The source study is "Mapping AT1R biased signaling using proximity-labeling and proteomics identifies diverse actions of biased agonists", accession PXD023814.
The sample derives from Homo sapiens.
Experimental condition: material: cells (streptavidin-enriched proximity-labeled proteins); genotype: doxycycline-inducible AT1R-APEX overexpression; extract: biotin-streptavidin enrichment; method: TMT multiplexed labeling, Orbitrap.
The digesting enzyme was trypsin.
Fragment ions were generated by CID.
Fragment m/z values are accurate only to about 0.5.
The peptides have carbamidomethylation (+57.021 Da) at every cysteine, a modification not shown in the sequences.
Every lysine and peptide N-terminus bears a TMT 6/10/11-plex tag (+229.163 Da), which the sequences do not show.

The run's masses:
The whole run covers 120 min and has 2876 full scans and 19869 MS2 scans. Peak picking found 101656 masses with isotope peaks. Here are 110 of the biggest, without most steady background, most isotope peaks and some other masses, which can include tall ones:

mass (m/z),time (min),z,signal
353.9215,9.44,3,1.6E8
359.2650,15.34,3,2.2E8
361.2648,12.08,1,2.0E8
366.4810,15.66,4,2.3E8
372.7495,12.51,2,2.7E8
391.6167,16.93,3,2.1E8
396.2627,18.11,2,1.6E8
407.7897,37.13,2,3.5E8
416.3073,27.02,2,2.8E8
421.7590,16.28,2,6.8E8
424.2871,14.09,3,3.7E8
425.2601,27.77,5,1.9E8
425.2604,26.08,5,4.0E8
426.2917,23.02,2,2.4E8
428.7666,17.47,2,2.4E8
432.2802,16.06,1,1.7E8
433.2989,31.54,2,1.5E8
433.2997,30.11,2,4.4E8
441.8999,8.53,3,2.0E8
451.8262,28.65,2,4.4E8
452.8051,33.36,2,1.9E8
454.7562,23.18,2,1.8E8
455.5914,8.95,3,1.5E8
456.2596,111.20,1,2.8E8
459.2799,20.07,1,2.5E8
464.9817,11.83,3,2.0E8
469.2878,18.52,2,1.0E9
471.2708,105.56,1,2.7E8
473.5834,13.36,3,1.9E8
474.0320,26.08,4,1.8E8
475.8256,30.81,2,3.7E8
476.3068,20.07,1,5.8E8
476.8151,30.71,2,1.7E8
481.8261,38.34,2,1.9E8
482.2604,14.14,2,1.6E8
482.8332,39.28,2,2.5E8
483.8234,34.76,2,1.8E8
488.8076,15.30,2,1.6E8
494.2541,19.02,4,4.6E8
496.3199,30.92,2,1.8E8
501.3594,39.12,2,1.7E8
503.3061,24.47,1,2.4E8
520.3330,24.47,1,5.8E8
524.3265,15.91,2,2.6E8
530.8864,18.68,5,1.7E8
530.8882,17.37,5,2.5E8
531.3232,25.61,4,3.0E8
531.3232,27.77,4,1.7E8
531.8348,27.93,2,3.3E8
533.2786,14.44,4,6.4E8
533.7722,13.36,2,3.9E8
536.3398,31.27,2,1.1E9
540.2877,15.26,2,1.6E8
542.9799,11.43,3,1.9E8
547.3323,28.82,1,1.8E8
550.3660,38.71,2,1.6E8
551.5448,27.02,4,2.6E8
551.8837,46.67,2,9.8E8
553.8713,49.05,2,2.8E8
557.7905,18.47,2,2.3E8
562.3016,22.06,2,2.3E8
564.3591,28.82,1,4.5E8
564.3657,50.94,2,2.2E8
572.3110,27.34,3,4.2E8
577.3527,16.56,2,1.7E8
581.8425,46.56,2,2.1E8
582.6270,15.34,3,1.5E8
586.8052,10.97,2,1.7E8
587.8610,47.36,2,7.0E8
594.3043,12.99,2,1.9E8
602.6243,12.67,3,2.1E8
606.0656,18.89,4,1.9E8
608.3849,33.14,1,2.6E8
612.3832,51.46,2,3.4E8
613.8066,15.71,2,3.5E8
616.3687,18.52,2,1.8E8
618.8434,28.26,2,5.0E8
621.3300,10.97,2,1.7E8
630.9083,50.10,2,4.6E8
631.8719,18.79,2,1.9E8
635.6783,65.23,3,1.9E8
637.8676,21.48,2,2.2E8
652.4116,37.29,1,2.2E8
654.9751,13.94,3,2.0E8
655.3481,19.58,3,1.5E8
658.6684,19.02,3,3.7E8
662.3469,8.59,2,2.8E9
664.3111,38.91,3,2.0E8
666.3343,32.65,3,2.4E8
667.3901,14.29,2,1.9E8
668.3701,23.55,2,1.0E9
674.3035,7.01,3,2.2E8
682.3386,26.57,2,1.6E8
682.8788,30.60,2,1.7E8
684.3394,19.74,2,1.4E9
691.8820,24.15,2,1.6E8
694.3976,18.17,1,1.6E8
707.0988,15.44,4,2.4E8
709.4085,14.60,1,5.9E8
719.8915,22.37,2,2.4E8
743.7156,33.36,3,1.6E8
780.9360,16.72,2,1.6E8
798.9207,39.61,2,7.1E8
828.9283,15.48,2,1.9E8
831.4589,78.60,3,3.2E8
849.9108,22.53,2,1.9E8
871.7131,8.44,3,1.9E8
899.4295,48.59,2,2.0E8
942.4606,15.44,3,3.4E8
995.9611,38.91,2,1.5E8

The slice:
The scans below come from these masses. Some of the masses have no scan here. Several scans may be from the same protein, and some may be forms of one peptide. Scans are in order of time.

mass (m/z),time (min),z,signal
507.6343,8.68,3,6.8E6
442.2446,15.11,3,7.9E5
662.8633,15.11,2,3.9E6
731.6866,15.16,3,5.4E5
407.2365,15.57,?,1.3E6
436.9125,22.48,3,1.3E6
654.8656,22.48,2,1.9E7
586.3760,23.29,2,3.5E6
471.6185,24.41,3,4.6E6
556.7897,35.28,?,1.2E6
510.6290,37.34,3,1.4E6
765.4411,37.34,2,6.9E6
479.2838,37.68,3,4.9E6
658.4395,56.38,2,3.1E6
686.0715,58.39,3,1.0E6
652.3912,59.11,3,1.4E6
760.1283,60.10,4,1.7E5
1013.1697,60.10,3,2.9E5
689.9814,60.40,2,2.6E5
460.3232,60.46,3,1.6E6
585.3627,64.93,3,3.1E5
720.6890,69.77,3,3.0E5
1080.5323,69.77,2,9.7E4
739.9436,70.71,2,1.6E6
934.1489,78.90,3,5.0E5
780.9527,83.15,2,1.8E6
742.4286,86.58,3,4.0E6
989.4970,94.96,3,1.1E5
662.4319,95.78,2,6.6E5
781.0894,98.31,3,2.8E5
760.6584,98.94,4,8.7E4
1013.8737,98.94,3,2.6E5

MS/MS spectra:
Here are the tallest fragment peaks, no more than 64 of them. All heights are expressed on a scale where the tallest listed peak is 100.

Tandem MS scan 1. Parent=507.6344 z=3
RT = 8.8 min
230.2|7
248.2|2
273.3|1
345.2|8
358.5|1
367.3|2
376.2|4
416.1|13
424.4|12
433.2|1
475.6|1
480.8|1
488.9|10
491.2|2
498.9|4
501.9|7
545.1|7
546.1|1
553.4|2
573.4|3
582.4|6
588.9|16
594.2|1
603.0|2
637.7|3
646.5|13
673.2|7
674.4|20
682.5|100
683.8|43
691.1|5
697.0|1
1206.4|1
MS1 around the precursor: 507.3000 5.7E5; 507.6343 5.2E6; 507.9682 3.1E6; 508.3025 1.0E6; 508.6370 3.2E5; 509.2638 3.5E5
Peptide call: DAEENKK
Match confidence: firm
Source protein: Caldesmon (CALD1, Q05682)
Fragment assignments:
m/z 345.2: b1
m/z 376.2: y1
m/z 416.1: b2
m/z 424.4: y3(2+)
m/z 488.9: y4(2+)
m/z 501.9: precursor-H2O(3+)
m/z 545.1: b3
m/z 546.1: b3+i
m/z 553.4: y5(2+)
m/z 573.4: b6(2+)
m/z 588.9: y6(2+)
m/z 674.4: b4

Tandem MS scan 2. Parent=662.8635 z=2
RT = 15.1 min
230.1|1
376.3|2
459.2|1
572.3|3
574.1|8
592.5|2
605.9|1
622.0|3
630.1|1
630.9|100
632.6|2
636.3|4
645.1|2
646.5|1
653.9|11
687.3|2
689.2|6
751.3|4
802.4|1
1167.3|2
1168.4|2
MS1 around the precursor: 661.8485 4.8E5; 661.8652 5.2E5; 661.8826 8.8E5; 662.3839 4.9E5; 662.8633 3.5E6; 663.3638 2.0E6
Peptide call: TQDDLM(ox)K
Match confidence: firm
Source protein: Band 4.1-like protein 3 (EPB41L3, Q9Y2J2)
Fragment assignments:
m/z 459.2: b2
m/z 574.1: b3
m/z 636.3: y3
m/z 653.9: precursor-H2O(2+)
m/z 689.2: b4
m/z 751.3: y4

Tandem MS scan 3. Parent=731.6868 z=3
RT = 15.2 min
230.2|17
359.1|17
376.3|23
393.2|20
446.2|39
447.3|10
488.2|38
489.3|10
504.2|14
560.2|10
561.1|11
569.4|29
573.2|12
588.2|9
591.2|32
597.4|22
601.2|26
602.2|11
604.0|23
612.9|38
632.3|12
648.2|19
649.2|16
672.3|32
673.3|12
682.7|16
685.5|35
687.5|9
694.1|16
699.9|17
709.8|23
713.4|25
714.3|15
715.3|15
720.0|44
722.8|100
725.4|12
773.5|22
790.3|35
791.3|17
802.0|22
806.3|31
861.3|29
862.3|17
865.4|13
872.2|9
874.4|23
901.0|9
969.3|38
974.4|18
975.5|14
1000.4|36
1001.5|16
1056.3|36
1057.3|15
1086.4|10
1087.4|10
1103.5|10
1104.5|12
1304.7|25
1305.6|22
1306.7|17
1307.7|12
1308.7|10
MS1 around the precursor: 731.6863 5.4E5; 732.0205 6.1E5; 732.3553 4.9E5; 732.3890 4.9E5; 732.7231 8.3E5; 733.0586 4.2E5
Peptide call: YPTPPSQHSYASSN(deam)AAER
Match confidence: firm
Source protein: Neurogenic locus notch homolog protein 2 (NOTCH2, Q04721)
Fragment assignments:
m/z 393.2: b1
m/z 446.2: y4
m/z 447.3: y4+i
m/z 561.1: y5
m/z 569.4: b8(2+)
m/z 573.2: b3-H2O
m/z 591.2: b3
m/z 597.4: y11(2+)
m/z 612.9: b9(2+)
m/z 648.2: y6
m/z 685.5: b10-H2O(2+)
m/z 773.5: b12(2+)
m/z 802.0: y15(2+)
m/z 806.3: y8
m/z 865.4: b14-H2O(2+)
m/z 872.2: b6
m/z 874.4: b14(2+)
m/z 901.0: y17(2+) or b15-H2O(2+)
m/z 969.3: y9
m/z 1000.4: b7
m/z 1001.5: b7+i
m/z 1056.3: y10
m/z 1057.3: y10+i

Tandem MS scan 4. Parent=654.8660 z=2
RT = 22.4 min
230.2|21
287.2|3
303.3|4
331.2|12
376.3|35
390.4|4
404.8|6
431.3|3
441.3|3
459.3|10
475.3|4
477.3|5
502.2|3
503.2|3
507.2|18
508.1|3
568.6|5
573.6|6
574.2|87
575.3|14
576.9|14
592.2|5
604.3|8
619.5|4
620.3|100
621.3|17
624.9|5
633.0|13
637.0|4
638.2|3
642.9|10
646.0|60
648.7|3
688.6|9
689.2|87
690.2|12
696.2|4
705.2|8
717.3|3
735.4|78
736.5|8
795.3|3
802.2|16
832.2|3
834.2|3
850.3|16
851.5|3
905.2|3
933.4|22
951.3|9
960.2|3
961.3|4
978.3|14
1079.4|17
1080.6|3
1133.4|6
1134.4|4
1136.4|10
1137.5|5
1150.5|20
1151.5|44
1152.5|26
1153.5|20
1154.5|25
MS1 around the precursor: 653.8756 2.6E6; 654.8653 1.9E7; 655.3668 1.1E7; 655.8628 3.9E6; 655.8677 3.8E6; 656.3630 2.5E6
Compared with scan 2, this peptide measures about 16.00 Da lighter. Recurring here: scan 2's b2, b3 and b4. Shifted by that mass: scan 2's y3 to 620.3, y4 to 735.4.
Peptide call: TQDDLMK
Match confidence: firm
Source protein: Band 4.1-like protein 3 (EPB41L3, Q9Y2J2)
Fragment assignments:
m/z 303.3: a1
m/z 331.2: b1
m/z 376.3: y1
m/z 431.3: a2
m/z 441.3: b2-H2O
m/z 459.3: b2
m/z 507.2: y2
m/z 508.1: y2+i
m/z 574.2: b3
m/z 575.3: b3+i
m/z 620.3: y3
m/z 621.3: y3+i
m/z 646.0: precursor-H2O(2+)
m/z 689.2: b4
m/z 690.2: b4+i
m/z 717.3: y4-H2O
m/z 735.4: y4
m/z 736.5: y4+i
m/z 802.2: b5
m/z 850.3: y5
m/z 851.5: y5+i
m/z 933.4: b6
m/z 978.3: y6

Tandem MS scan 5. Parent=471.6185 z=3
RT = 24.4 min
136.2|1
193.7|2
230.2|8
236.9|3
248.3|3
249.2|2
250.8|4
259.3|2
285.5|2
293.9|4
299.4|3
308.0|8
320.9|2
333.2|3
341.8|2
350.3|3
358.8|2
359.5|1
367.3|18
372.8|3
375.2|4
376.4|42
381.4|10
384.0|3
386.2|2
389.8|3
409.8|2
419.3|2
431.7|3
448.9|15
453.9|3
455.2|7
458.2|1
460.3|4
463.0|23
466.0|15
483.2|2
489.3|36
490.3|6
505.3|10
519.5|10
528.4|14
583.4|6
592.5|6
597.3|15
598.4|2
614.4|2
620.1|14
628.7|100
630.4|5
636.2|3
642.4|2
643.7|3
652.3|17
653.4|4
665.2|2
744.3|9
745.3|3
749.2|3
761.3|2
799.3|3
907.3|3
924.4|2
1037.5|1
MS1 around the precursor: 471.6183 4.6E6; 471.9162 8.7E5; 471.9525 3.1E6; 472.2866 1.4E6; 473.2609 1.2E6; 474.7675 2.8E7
Peptide call: RNNFYIK
Match confidence: firm
Source protein: Band 4.1-like protein 3 (EPB41L3, Q9Y2J2)
Fragment assignments:
m/z 250.8: b2(2+)
m/z 308.0: b3(2+)
m/z 376.4: y1
m/z 381.4: b4(2+)
m/z 386.2: b1
m/z 448.9: y5-NH3(2+)
m/z 463.0: b5(2+)
m/z 466.0: precursor-H2O(3+)
m/z 489.3: y2
m/z 490.3: y2+i
m/z 519.5: b6(2+)
m/z 597.3: b3-NH3
m/z 598.4: b3-NH3+i
m/z 652.3: y3
m/z 653.4: y3+i
m/z 744.3: b4-NH3
m/z 745.3: b4-NH3+i
m/z 761.3: b4
m/z 924.4: b5
m/z 1037.5: b6

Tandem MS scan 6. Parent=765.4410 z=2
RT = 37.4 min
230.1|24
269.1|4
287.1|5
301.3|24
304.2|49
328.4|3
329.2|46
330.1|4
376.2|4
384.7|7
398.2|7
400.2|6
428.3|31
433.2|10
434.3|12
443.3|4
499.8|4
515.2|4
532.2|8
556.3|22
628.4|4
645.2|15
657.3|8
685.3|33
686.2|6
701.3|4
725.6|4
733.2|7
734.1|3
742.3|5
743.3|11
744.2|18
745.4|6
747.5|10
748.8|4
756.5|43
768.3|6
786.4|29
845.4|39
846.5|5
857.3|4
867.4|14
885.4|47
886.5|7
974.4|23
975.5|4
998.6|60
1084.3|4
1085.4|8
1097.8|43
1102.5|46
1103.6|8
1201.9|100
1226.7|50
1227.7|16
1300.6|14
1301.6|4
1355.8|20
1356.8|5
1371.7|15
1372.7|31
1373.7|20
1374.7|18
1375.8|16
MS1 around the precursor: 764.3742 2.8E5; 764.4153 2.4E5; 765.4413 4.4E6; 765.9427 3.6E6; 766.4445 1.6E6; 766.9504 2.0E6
Peptide call: VVQETVLVEER
Match confidence: firm
Source protein: Band 4.1-like protein 3 (EPB41L3, Q9Y2J2)
Fragment assignments:
m/z 287.1: y2-NH3
m/z 301.3: a1
m/z 304.2: y2
m/z 329.2: b1
m/z 400.2: a2
m/z 428.3: b2
m/z 433.2: y3
m/z 515.2: y4-NH3
m/z 532.2: y4
m/z 556.3: b3
m/z 628.4: y5-NH3
m/z 645.2: y5
m/z 657.3: a4
m/z 685.3: b4
m/z 686.2: b4+i
m/z 744.2: y6
m/z 745.4: y6+i
m/z 756.5: precursor-H2O(2+)
m/z 768.3: b5-H2O
m/z 786.4: b5
m/z 845.4: y7
m/z 846.5: y7+i
m/z 867.4: b6-H2O
m/z 885.4: b6
m/z 886.5: b6+i
m/z 974.4: y8
m/z 975.5: y8+i
m/z 998.6: b7
m/z 1085.4: y9-NH3
m/z 1097.8: b8
m/z 1102.5: y9
m/z 1103.6: y9+i
m/z 1201.9: y10
m/z 1226.7: b9
m/z 1227.7: b9+i
m/z 1355.8: b10
m/z 1356.8: b10+i

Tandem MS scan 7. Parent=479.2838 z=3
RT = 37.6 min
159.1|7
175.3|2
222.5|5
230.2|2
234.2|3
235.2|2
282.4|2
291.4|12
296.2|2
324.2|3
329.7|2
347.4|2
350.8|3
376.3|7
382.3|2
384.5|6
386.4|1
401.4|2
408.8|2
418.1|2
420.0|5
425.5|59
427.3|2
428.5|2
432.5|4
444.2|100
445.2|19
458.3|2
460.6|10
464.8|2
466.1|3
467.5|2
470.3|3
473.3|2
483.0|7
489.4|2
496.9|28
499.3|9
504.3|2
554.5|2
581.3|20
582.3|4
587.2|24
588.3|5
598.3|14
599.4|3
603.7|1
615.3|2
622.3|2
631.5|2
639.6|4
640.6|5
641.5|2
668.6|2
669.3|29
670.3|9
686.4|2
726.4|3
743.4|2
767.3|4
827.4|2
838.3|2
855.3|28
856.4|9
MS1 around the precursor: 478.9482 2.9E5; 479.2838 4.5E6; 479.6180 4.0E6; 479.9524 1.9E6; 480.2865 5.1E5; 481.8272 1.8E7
Peptide call: VGIVAWHPTAR
Match confidence: firm
Source protein: Coronin-1C (CORO1C, Q9ULV4)
Fragment assignments:
m/z 159.1: immonium W
m/z 291.4: y5(2+)
m/z 444.2: y4
m/z 445.2: y4+i
m/z 460.6: y8-NH3(2+) or y8-H2O(2+)
m/z 496.9: b7(2+)
m/z 499.3: b3
m/z 554.5: y10(2+)
m/z 581.3: y5
m/z 582.3: y5+i
m/z 587.2: b9-H2O(2+) or b9-NH3(2+)
m/z 598.3: b4
m/z 599.4: b4+i
m/z 631.5: b10(2+)
m/z 669.3: b5
m/z 670.3: b5+i
m/z 767.3: y6
m/z 838.3: y7
m/z 855.3: b6
m/z 856.4: b6+i

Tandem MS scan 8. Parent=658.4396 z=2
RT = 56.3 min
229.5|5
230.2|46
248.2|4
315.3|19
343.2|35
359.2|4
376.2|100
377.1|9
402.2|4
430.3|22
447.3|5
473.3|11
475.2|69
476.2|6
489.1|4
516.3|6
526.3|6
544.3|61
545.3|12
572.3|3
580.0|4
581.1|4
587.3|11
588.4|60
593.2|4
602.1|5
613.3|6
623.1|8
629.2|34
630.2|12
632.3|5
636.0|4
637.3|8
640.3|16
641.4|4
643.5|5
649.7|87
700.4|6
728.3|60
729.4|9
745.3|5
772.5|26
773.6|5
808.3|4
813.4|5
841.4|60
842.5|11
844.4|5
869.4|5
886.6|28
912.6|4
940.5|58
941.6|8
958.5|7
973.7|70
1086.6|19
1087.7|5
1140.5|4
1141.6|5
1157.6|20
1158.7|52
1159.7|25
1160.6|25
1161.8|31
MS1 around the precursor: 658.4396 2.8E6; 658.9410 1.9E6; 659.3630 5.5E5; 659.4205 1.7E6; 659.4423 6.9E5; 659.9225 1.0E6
Peptide call: LSNLALVK
Match confidence: firm
Source protein: Programmed cell death protein 5 (PDCD5, O14737)
Fragment assignments:
m/z 315.3: a1
m/z 343.2: b1
m/z 359.2: y1-NH3
m/z 376.2: y1
m/z 377.1: y1+i
m/z 402.2: a2
m/z 430.3: b2
m/z 475.2: y2
m/z 476.2: y2+i
m/z 516.3: a3
m/z 526.3: b3-H2O
m/z 544.3: b3
m/z 545.3: b3+i
m/z 588.4: y3
m/z 640.3: b4-NH3
m/z 649.7: precursor-H2O(2+)
m/z 700.4: a5
m/z 728.3: b5
m/z 729.4: b5+i
m/z 772.5: y5
m/z 773.6: y5+i
m/z 841.4: b6
m/z 842.5: b6+i
m/z 869.4: y6-NH3
m/z 886.6: y6
m/z 940.5: b7
m/z 941.6: b7+i
m/z 973.7: y7

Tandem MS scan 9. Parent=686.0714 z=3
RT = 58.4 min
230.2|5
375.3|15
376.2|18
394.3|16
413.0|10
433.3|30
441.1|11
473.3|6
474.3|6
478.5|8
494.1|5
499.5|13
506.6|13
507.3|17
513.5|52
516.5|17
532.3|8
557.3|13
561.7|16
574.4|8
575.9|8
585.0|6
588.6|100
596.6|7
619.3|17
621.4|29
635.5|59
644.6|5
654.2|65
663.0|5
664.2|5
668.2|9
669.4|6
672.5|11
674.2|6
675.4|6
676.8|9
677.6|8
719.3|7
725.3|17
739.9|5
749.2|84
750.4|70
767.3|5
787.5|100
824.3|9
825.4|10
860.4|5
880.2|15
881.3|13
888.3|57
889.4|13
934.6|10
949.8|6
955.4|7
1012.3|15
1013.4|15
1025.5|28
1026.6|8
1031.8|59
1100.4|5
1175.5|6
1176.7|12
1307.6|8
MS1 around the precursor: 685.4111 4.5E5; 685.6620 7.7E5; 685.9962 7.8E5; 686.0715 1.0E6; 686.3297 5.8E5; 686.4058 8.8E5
Peptide call: TILPAYHPFPASVGK
Match confidence: firm
Source protein: Neurogenic locus notch homolog protein 2 (NOTCH2, Q04721)
Fragment assignments:
m/z 376.2: y1
m/z 394.3: y6(2+)
m/z 433.3: y2
m/z 507.3: y8-H2O(2+)
m/z 513.5: b7(2+)
m/z 516.5: y8(2+)
m/z 532.3: y3
m/z 557.3: b3
m/z 561.7: b8(2+)
m/z 585.0: y9(2+)
m/z 619.3: y4
m/z 635.5: b9(2+)
m/z 654.2: b4
m/z 672.5: y5-H2O
m/z 719.3: b11(2+)
m/z 725.3: b5
m/z 787.5: y6
m/z 860.4: a6
m/z 888.3: b6
m/z 889.4: b6+i
m/z 934.6: y7
m/z 1025.5: b7
m/z 1026.6: b7+i
m/z 1031.8: y8

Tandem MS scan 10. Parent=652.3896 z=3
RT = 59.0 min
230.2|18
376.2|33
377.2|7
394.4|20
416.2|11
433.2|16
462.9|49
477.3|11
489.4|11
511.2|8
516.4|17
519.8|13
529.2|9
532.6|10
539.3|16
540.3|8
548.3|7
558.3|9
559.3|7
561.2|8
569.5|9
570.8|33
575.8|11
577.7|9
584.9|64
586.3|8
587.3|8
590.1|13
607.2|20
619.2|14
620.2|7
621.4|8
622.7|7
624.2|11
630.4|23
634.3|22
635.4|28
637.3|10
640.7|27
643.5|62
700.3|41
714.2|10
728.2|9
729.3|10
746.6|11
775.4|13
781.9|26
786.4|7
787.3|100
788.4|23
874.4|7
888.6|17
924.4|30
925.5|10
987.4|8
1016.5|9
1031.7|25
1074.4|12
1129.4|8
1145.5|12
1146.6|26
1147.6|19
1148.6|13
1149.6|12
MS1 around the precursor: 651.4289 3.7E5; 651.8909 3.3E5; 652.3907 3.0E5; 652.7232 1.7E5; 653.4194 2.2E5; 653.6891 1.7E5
Compared with scan 9, this peptide measures about 101.05 Da lighter. Recurring here: scan 9's y1, y2, y4 and y8(2+). Moved by the same mass, divided by the ion's charge: that scan's b7 to 924.4 (b6 here), b7(2+) to 462.9 (b6(2+) here), b8(2+) to 511.2 (b7(2+) here).
Peptide call: ILPAYHPFPASVGK
Match confidence: firm
Source protein: Neurogenic locus notch homolog protein 2 (NOTCH2, Q04721)
Fragment assignments:
m/z 376.2: y1
m/z 377.2: y1+i
m/z 433.2: y2
m/z 462.9: b6(2+)
m/z 511.2: b7(2+)
m/z 516.4: y8(2+)
m/z 575.8: b8-H2O(2+) or y9-H2O(2+)
m/z 584.9: y9(2+) or b8(2+)
m/z 619.2: y4
m/z 620.2: y4+i
m/z 624.2: b4 or b9-H2O(2+)
m/z 787.3: y6 or b5
m/z 924.4: b6
m/z 925.5: b6+i

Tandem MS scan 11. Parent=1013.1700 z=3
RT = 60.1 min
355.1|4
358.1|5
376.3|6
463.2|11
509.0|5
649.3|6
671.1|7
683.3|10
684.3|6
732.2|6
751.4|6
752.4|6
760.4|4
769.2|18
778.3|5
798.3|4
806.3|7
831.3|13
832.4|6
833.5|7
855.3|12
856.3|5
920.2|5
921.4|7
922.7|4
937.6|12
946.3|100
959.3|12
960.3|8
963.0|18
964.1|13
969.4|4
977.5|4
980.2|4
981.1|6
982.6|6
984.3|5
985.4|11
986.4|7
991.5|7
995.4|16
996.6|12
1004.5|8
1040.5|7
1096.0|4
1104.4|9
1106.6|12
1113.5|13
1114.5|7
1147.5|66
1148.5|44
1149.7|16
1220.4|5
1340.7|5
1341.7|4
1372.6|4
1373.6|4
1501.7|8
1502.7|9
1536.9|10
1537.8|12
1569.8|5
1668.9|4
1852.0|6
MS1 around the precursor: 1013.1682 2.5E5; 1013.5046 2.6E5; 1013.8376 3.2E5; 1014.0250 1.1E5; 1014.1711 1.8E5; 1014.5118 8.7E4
Peptide call: EEIMVQGMPQEPVNIEEGDGYSK
Match confidence: firm
Source protein: Ankyrin-2 (ANK2, Q01484)
Fragment assignments:
m/z 358.1: y1-H2O
m/z 376.3: y1
m/z 463.2: y2
m/z 683.3: y4
m/z 684.3: y4+i
m/z 732.2: b4
m/z 751.4: b11(2+)
m/z 769.2: y12(2+)
m/z 798.3: y5
m/z 831.3: b5
m/z 832.4: b5+i
m/z 833.5: y13(2+)
m/z 855.3: y6
m/z 856.3: y6+i
m/z 946.3: y15(2+)
m/z 959.3: b6
m/z 960.3: b6+i
m/z 963.0: b15(2+)
m/z 984.3: y7
m/z 1104.4: y18(2+)
m/z 1113.5: y8
m/z 1114.5: y8+i
m/z 1147.5: b8
m/z 1148.5: b8+i
m/z 1340.7: y10
m/z 1341.7: y10+i
m/z 1372.6: b10
m/z 1373.6: b10+i
m/z 1501.7: b11
m/z 1502.7: b11+i
m/z 1536.9: y12
m/z 1537.8: y12+i

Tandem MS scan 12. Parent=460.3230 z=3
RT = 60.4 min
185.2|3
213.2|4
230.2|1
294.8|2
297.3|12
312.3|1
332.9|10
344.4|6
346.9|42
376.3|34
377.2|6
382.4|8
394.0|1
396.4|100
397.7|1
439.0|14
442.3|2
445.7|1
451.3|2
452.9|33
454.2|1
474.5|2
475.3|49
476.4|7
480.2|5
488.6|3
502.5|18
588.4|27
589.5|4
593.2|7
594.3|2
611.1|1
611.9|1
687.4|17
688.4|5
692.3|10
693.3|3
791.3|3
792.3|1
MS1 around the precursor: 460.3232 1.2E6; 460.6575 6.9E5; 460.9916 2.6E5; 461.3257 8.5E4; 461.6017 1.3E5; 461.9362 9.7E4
Peptide call: IHLVVLVK
Match confidence: firm
Source protein: Coxsackievirus and adenovirus receptor (CXADR, P78310)
Fragment assignments:
m/z 294.8: y3(2+)
m/z 297.3: b3(2+)
m/z 344.4: y4(2+)
m/z 346.9: b4(2+)
m/z 376.3: y1
m/z 377.2: y1+i
m/z 396.4: b5(2+)
m/z 452.9: b6(2+)
m/z 475.3: y2
m/z 476.4: y2+i
m/z 480.2: b2
m/z 502.5: b7(2+)
m/z 588.4: y3
m/z 589.5: y3+i
m/z 593.2: b3
m/z 594.3: b3+i
m/z 687.4: y4
m/z 688.4: y4+i
m/z 692.3: b4
m/z 693.3: b4+i
m/z 791.3: b5
m/z 792.3: b5+i

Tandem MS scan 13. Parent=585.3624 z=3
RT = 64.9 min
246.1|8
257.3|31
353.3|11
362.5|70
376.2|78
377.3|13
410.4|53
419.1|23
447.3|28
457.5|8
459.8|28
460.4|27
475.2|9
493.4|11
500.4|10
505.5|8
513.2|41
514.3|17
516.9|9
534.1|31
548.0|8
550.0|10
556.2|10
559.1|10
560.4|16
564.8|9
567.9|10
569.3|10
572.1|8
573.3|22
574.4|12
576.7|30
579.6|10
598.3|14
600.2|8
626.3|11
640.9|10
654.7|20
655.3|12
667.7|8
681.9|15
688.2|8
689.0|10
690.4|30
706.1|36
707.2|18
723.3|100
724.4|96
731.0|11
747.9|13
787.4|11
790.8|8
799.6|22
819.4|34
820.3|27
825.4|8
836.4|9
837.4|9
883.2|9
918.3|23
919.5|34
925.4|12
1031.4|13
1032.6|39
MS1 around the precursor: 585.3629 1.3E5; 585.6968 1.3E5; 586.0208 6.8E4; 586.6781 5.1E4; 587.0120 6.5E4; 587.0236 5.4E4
Peptide call: SGGGAFLVLPLHK
Match confidence: firm
Source protein: Coronin-1C (CORO1C, Q9ULV4)
Fragment assignments:
m/z 257.3: y2(2+)
m/z 376.2: y1
m/z 377.3: y1+i
m/z 410.4: b7(2+)
m/z 513.2: y2
m/z 514.3: y2+i
m/z 559.1: b5
m/z 564.8: b10(2+)
m/z 579.6: precursor-H2O(3+)
m/z 598.3: y8(2+)
m/z 626.3: y3
m/z 706.1: b6
m/z 707.2: b6+i
m/z 723.3: y4
m/z 819.4: b7
m/z 836.4: y5
m/z 918.3: b8
m/z 1031.4: b9

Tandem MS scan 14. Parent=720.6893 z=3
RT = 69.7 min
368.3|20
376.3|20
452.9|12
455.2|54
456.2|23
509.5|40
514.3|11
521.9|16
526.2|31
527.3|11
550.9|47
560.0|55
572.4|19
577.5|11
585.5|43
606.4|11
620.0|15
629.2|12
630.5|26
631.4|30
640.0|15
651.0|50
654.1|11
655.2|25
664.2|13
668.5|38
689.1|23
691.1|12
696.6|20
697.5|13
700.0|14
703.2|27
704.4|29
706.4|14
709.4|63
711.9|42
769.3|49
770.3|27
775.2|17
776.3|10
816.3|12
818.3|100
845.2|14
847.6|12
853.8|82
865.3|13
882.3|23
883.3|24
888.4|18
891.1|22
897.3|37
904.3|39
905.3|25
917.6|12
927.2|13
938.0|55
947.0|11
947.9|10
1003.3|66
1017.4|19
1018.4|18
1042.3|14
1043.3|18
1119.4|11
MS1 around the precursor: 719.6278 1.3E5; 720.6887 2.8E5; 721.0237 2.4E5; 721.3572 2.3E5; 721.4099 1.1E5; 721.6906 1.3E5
Peptide call: VEDMAELTCLNEASVLH
Match confidence: firm
Source protein: Myosin-9 (MYH9, P35579) (or a close relative)
Fragment assignments:
m/z 368.3: y3
m/z 455.2: y4
m/z 456.2: y4+i
m/z 521.9: y9(2+)
m/z 526.2: y5
m/z 527.3: y5+i
m/z 550.9: b8-H2O(2+)
m/z 560.0: b8(2+)
m/z 572.4: y10(2+)
m/z 640.0: b9(2+)
m/z 655.2: y6
m/z 704.4: b4
m/z 769.3: y7
m/z 770.3: y7+i
m/z 818.3: b12(2+)
m/z 853.8: b13(2+)
m/z 865.3: y8-NH3
m/z 882.3: y8
m/z 897.3: b14(2+)
m/z 904.3: b6
m/z 905.3: b6+i
m/z 1003.3: b16(2+)
m/z 1017.4: b7
m/z 1042.3: y9

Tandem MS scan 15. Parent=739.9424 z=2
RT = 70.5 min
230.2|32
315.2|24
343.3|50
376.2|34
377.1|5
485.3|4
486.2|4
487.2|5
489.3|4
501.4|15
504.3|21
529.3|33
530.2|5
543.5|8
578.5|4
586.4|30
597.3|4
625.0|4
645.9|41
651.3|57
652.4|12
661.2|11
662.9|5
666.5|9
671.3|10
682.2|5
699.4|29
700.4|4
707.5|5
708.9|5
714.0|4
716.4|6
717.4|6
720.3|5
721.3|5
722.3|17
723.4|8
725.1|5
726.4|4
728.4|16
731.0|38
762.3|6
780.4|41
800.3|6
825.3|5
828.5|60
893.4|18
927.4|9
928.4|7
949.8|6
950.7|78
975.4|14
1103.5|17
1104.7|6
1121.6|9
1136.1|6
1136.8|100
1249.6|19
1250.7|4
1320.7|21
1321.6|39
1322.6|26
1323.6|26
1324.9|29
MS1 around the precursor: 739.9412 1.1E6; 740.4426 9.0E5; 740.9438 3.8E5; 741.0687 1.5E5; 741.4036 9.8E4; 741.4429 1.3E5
Peptide call: LWGLEFQK
Match confidence: firm
Source protein: Ephrin-B2 (EFNB2, P52799)
Fragment assignments:
m/z 315.2: a1
m/z 343.3: b1
m/z 376.2: y1
m/z 377.1: y1+i
m/z 501.4: a2
m/z 504.3: y2
m/z 529.3: b2
m/z 530.2: b2+i
m/z 586.4: b3
m/z 651.3: y3
m/z 652.4: y3+i
m/z 699.4: b4
m/z 700.4: b4+i
m/z 731.0: precursor-H2O(2+)
m/z 780.4: y4
m/z 828.5: b5
m/z 893.4: y5
m/z 950.7: y6
m/z 975.4: b6
m/z 1103.5: b7
m/z 1104.7: b7+i

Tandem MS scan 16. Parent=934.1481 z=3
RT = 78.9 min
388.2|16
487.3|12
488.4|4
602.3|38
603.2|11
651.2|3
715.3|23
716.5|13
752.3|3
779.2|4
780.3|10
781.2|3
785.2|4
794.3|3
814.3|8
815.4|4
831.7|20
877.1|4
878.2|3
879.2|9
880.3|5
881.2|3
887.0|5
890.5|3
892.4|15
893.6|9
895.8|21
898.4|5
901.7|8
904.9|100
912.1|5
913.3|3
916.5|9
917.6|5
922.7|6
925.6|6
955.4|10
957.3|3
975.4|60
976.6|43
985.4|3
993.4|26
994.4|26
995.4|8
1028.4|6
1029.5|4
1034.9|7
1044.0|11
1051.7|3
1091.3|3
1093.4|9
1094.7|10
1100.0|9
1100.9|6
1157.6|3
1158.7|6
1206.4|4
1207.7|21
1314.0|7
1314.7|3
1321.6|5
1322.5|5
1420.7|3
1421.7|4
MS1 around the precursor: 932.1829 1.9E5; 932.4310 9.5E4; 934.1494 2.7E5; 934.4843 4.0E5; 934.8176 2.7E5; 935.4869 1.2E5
Peptide call: T(ph)PSLALTPPQAEQEVDVLDVNVR
Match confidence: tentative
Close rivals: TPS(ph)LALTPPQAEQEVDVLDVNVR - speculative
The doubt is over which residue is modified.
Source protein: Neurogenic locus notch homolog protein 2 (NOTCH2, Q04721)
Fragment assignments (first sequence):
m/z 388.2: y3
m/z 487.3: y4
m/z 488.4: y4+i
m/z 602.3: y5
m/z 603.2: y5+i
m/z 715.3: y6
m/z 716.5: y6+i
m/z 779.2: b5
m/z 887.0: b14(2+)
m/z 892.4: b6
m/z 893.6: b6+i
m/z 895.8: y16-NH3(2+) or y16-H2O(2+)
m/z 904.9: y16(2+)
m/z 955.4: y17(2+)
m/z 975.4: b7-H2O
m/z 993.4: b7
m/z 994.4: b17-H3PO4(2+) or b16(2+)
m/z 1028.4: y9
m/z 1029.5: y9+i
m/z 1044.0: b17(2+)
m/z 1094.7: y20-H2O(2+)
m/z 1100.0: b18(2+)
m/z 1157.6: y10

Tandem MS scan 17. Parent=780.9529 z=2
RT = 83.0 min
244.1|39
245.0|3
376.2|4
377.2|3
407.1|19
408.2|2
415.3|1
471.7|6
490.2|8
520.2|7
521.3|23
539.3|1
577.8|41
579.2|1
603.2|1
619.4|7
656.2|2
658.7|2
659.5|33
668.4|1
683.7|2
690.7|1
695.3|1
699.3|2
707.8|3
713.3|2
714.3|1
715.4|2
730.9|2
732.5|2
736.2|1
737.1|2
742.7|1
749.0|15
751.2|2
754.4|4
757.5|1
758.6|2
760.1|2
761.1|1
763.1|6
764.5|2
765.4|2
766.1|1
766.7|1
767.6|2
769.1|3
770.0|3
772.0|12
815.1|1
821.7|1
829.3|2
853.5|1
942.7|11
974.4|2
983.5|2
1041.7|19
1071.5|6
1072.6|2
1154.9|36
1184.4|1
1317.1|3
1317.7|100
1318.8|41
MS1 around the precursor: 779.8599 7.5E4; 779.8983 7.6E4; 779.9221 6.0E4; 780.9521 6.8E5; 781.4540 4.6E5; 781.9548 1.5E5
Peptide call: FLPGQGLVLYPQ
Match confidence: firm
Source protein: Ephrin-B2 (EFNB2, P52799)
Fragment assignments:
m/z 244.1: y2
m/z 407.1: y3
m/z 408.2: y3+i
m/z 490.2: b2
m/z 520.2: y4
m/z 619.4: y5
m/z 754.4: b5-H2O
m/z 772.0: precursor-H2O(2+)
m/z 942.7: b7
m/z 1041.7: b8
m/z 1071.5: y10
m/z 1072.6: y10+i
m/z 1154.9: b9
m/z 1317.7: b10
m/z 1318.8: b10+i

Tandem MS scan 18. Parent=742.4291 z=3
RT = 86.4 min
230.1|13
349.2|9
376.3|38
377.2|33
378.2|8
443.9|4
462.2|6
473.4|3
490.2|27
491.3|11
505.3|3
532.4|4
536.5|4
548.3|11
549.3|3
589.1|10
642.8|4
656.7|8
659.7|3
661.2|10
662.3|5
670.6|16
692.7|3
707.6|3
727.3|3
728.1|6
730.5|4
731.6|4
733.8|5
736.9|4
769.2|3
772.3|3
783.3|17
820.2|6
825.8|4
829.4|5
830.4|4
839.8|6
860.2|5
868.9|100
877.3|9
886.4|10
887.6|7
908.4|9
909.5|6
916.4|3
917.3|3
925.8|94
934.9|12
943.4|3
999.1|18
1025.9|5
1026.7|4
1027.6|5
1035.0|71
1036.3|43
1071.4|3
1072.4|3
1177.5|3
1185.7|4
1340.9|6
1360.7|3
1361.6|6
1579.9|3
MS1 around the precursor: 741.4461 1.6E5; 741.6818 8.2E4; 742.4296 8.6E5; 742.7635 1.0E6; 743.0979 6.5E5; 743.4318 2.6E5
Peptide call: unknown

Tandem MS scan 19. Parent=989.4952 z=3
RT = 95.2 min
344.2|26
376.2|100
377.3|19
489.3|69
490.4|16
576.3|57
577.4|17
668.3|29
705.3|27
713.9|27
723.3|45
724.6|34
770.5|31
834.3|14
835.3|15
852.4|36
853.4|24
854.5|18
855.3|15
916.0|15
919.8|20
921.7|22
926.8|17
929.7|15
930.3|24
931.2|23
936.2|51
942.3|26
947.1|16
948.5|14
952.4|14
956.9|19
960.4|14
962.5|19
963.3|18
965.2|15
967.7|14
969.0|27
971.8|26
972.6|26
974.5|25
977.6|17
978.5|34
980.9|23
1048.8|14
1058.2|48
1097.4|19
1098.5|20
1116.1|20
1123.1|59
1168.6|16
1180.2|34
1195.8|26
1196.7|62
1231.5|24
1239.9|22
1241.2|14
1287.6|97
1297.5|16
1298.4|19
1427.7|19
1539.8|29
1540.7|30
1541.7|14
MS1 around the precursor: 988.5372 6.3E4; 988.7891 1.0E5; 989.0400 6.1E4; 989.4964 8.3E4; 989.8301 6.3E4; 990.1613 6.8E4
Peptide call: NPNLGEDQAEEISDELMEFSLK
Match confidence: firm
Source protein: M-phase inducer phosphatase 3 (CDC25C, P30307)
Fragment assignments:
m/z 344.2: b1
m/z 376.2: y1
m/z 377.3: y1+i
m/z 489.3: y2
m/z 490.4: y2+i
m/z 576.3: y3
m/z 577.4: y3+i
m/z 668.3: b4
m/z 713.9: b11(2+)
m/z 723.3: y4
m/z 770.5: b12(2+)
m/z 835.3: y12(2+) or y5-NH3
m/z 852.4: y5
m/z 853.4: y5+i
m/z 936.2: b15(2+)
m/z 952.4: b7-NH3
m/z 1058.2: b17(2+)
m/z 1097.4: b8
m/z 1168.6: b9
m/z 1195.8: b19(2+)
m/z 1239.9: b20(2+)
m/z 1297.5: b10
m/z 1427.7: y10
m/z 1539.8: b12

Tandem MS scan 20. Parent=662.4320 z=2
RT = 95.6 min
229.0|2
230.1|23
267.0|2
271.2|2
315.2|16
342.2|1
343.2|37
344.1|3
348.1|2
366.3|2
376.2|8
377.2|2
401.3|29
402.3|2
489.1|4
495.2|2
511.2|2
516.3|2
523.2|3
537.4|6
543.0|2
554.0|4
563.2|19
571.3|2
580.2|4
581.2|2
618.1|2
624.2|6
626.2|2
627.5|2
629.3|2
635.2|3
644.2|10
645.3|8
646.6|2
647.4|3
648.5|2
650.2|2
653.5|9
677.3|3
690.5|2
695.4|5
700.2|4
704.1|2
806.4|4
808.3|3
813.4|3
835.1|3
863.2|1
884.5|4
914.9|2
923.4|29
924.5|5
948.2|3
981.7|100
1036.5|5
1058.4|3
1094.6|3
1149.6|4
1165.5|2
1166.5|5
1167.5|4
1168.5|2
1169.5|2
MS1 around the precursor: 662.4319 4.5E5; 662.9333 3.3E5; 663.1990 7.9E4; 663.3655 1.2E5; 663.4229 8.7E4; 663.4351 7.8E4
Peptide call: LPAIALDLLR
Match confidence: firm
Source protein: Myb-binding protein 1A (MYBBP1A, Q9BQG0)
Fragment assignments:
m/z 315.2: a1 or y5(2+)
m/z 343.2: b1
m/z 401.3: y3
m/z 402.3: y3+i
m/z 624.2: b4
m/z 629.3: y5
m/z 653.5: precursor-H2O(2+)
m/z 677.3: b5-H2O
m/z 695.4: b5
m/z 700.2: y6
m/z 808.3: b6
m/z 813.4: y7
m/z 884.5: y8
m/z 923.4: b7
m/z 924.5: b7+i
m/z 981.7: y9
m/z 1036.5: b8
m/z 1149.6: b9

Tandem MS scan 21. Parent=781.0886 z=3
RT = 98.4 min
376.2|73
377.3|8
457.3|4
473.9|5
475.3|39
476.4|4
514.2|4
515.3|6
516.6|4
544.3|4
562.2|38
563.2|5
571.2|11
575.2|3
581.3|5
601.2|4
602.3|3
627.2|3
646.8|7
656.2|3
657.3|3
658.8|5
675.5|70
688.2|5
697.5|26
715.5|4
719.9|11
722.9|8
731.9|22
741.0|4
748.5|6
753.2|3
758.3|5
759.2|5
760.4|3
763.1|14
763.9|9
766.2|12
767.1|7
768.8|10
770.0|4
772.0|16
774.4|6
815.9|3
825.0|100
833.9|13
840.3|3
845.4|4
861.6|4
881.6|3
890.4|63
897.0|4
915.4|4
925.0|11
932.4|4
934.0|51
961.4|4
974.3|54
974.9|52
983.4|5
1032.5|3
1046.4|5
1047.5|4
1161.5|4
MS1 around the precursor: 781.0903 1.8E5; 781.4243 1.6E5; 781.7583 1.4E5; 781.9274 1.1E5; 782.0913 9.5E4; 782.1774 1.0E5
Peptide call: M(ox)PTSWLAEMTSSVISVK
Match confidence: firm
Source protein: Coxsackievirus and adenovirus receptor (CXADR, P78310)
Fragment assignments:
m/z 376.2: y1
m/z 377.3: y1+i
m/z 475.3: y2
m/z 476.4: y2+i
m/z 544.3: y3-H2O
m/z 562.2: y3
m/z 563.2: y3+i
m/z 575.2: b3
m/z 675.5: y4
m/z 697.5: b10(2+)
m/z 731.9: b11-H2O(2+)
m/z 774.4: y5
m/z 825.0: b13-H2O(2+)
m/z 833.9: b13(2+)
m/z 861.6: y6
m/z 890.4: b14(2+)
m/z 925.0: b15-H2O(2+)
m/z 934.0: b15(2+)
m/z 961.4: b6
m/z 1032.5: b7
m/z 1161.5: b8

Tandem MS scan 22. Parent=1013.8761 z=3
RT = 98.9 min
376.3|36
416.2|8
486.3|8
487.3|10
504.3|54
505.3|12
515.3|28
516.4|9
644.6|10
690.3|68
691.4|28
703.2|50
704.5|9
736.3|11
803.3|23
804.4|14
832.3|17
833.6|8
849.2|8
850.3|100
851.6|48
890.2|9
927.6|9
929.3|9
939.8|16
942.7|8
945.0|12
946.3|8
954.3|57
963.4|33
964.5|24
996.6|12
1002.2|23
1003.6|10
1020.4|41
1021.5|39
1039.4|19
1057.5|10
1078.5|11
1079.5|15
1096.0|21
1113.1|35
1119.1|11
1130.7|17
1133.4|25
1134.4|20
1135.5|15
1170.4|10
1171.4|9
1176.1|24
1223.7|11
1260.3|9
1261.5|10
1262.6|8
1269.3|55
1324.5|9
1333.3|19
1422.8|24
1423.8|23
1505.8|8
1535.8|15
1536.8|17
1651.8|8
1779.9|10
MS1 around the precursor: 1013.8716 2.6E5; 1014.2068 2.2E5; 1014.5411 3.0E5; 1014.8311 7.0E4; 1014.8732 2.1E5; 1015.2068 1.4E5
Peptide call: SVVSTFPMGSTVLDQQLGCLWQK
Match confidence: firm
Source protein: WD repeat-containing protein 1 (WDR1, O75083)
Fragment assignments:
m/z 376.3: y1
m/z 416.2: b2
m/z 487.3: a3
m/z 504.3: y2
m/z 505.3: y2+i
m/z 515.3: b3
m/z 516.4: b3+i
m/z 690.3: y3
m/z 691.4: y3+i
m/z 803.3: y4
m/z 804.4: y4+i
m/z 832.3: b6-H2O
m/z 850.3: b6
m/z 890.2: b15(2+)
m/z 945.0: b16-H2O(2+)
m/z 954.3: b16(2+)
m/z 963.4: y5
m/z 964.5: y5+i
m/z 1020.4: y6
m/z 1039.4: b18(2+)
m/z 1078.5: b8
m/z 1096.0: y17(2+)
m/z 1119.1: b19(2+)
m/z 1133.4: y7
m/z 1134.4: y7+i
m/z 1176.1: b20(2+)
m/z 1261.5: y8
m/z 1262.6: y8+i
m/z 1422.8: b12
m/z 1423.8: b12+i
m/z 1535.8: b13
m/z 1536.8: b13+i

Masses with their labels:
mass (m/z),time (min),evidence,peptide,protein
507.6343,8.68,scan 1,DAEENKK,CALD1
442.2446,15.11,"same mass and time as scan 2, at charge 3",TQDDLM(ox)K,EPB41L3
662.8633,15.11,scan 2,TQDDLM(ox)K,EPB41L3
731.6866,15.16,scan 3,YPTPPSQHSYASSN(deam)AAER,NOTCH2
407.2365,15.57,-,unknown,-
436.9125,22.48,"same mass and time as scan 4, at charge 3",TQDDLMK,EPB41L3
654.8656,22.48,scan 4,TQDDLMK,EPB41L3
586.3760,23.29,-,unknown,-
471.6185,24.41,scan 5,RNNFYIK,EPB41L3
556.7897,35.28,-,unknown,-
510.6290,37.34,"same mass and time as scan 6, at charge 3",VVQETVLVEER,EPB41L3
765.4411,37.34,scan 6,VVQETVLVEER,EPB41L3
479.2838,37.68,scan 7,VGIVAWHPTAR,CORO1C
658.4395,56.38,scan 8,LSNLALVK,PDCD5
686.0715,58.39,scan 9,TILPAYHPFPASVGK,NOTCH2
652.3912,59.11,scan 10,ILPAYHPFPASVGK,NOTCH2
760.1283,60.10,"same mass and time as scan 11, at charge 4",EEIMVQGMPQEPVNIEEGDGYSK,ANK2
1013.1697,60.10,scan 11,EEIMVQGMPQEPVNIEEGDGYSK,ANK2
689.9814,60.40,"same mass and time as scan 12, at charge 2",IHLVVLVK,CXADR
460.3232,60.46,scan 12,IHLVVLVK,CXADR
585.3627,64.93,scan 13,SGGGAFLVLPLHK,CORO1C
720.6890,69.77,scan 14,VEDMAELTCLNEASVLH,MYH9 (or a close relative)
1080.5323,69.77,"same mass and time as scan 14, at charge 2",VEDMAELTCLNEASVLH,MYH9 (or a close relative)
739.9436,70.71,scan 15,LWGLEFQK,EFNB2
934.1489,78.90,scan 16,T(ph)PSLALTPPQAEQEVDVLDVNVR (site uncertain),NOTCH2
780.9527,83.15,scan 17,FLPGQGLVLYPQ,EFNB2
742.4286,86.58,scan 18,unknown,-
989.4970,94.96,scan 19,NPNLGEDQAEEISDELMEFSLK,CDC25C
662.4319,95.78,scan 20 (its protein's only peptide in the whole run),LPAIALDLLR,MYBBP1A (rests on one peptide)
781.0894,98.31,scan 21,M(ox)PTSWLAEMTSSVISVK,CXADR
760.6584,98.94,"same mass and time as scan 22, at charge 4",SVVSTFPMGSTVLDQQLGCLWQK,WDR1
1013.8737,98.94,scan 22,SVVSTFPMGSTVLDQQLGCLWQK,WDR1

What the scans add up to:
- Scans 2, 4, 5 and 6: 3 peptides of Band 4.1-like protein 3 (EPB41L3, Q9Y2J2). These scans cover residues 344-350, 724-730 and 851-861 of its 1087 residues.
- Scans 3, 9, 10 and 16: 4 peptides of Neurogenic locus notch homolog protein 2 (NOTCH2, Q04721). These scans cover residues 1802-1824 and 2368-2400 of its 2471 residues.
- Scans 7 and 13: 2 peptides of Coronin-1C (CORO1C, Q9ULV4). These scans cover residues 53-65 and 133-143 of its 474 residues.
- Scans 12 and 21: 2 peptides of Coxsackievirus and adenovirus receptor (CXADR, P78310). These scans cover residues 133-140 and 184-200 of its 365 residues.
- Scans 15 and 17: 2 peptides of Ephrin-B2 (EFNB2, P52799). These scans cover residues 42-53 and 121-128 of its 333 residues.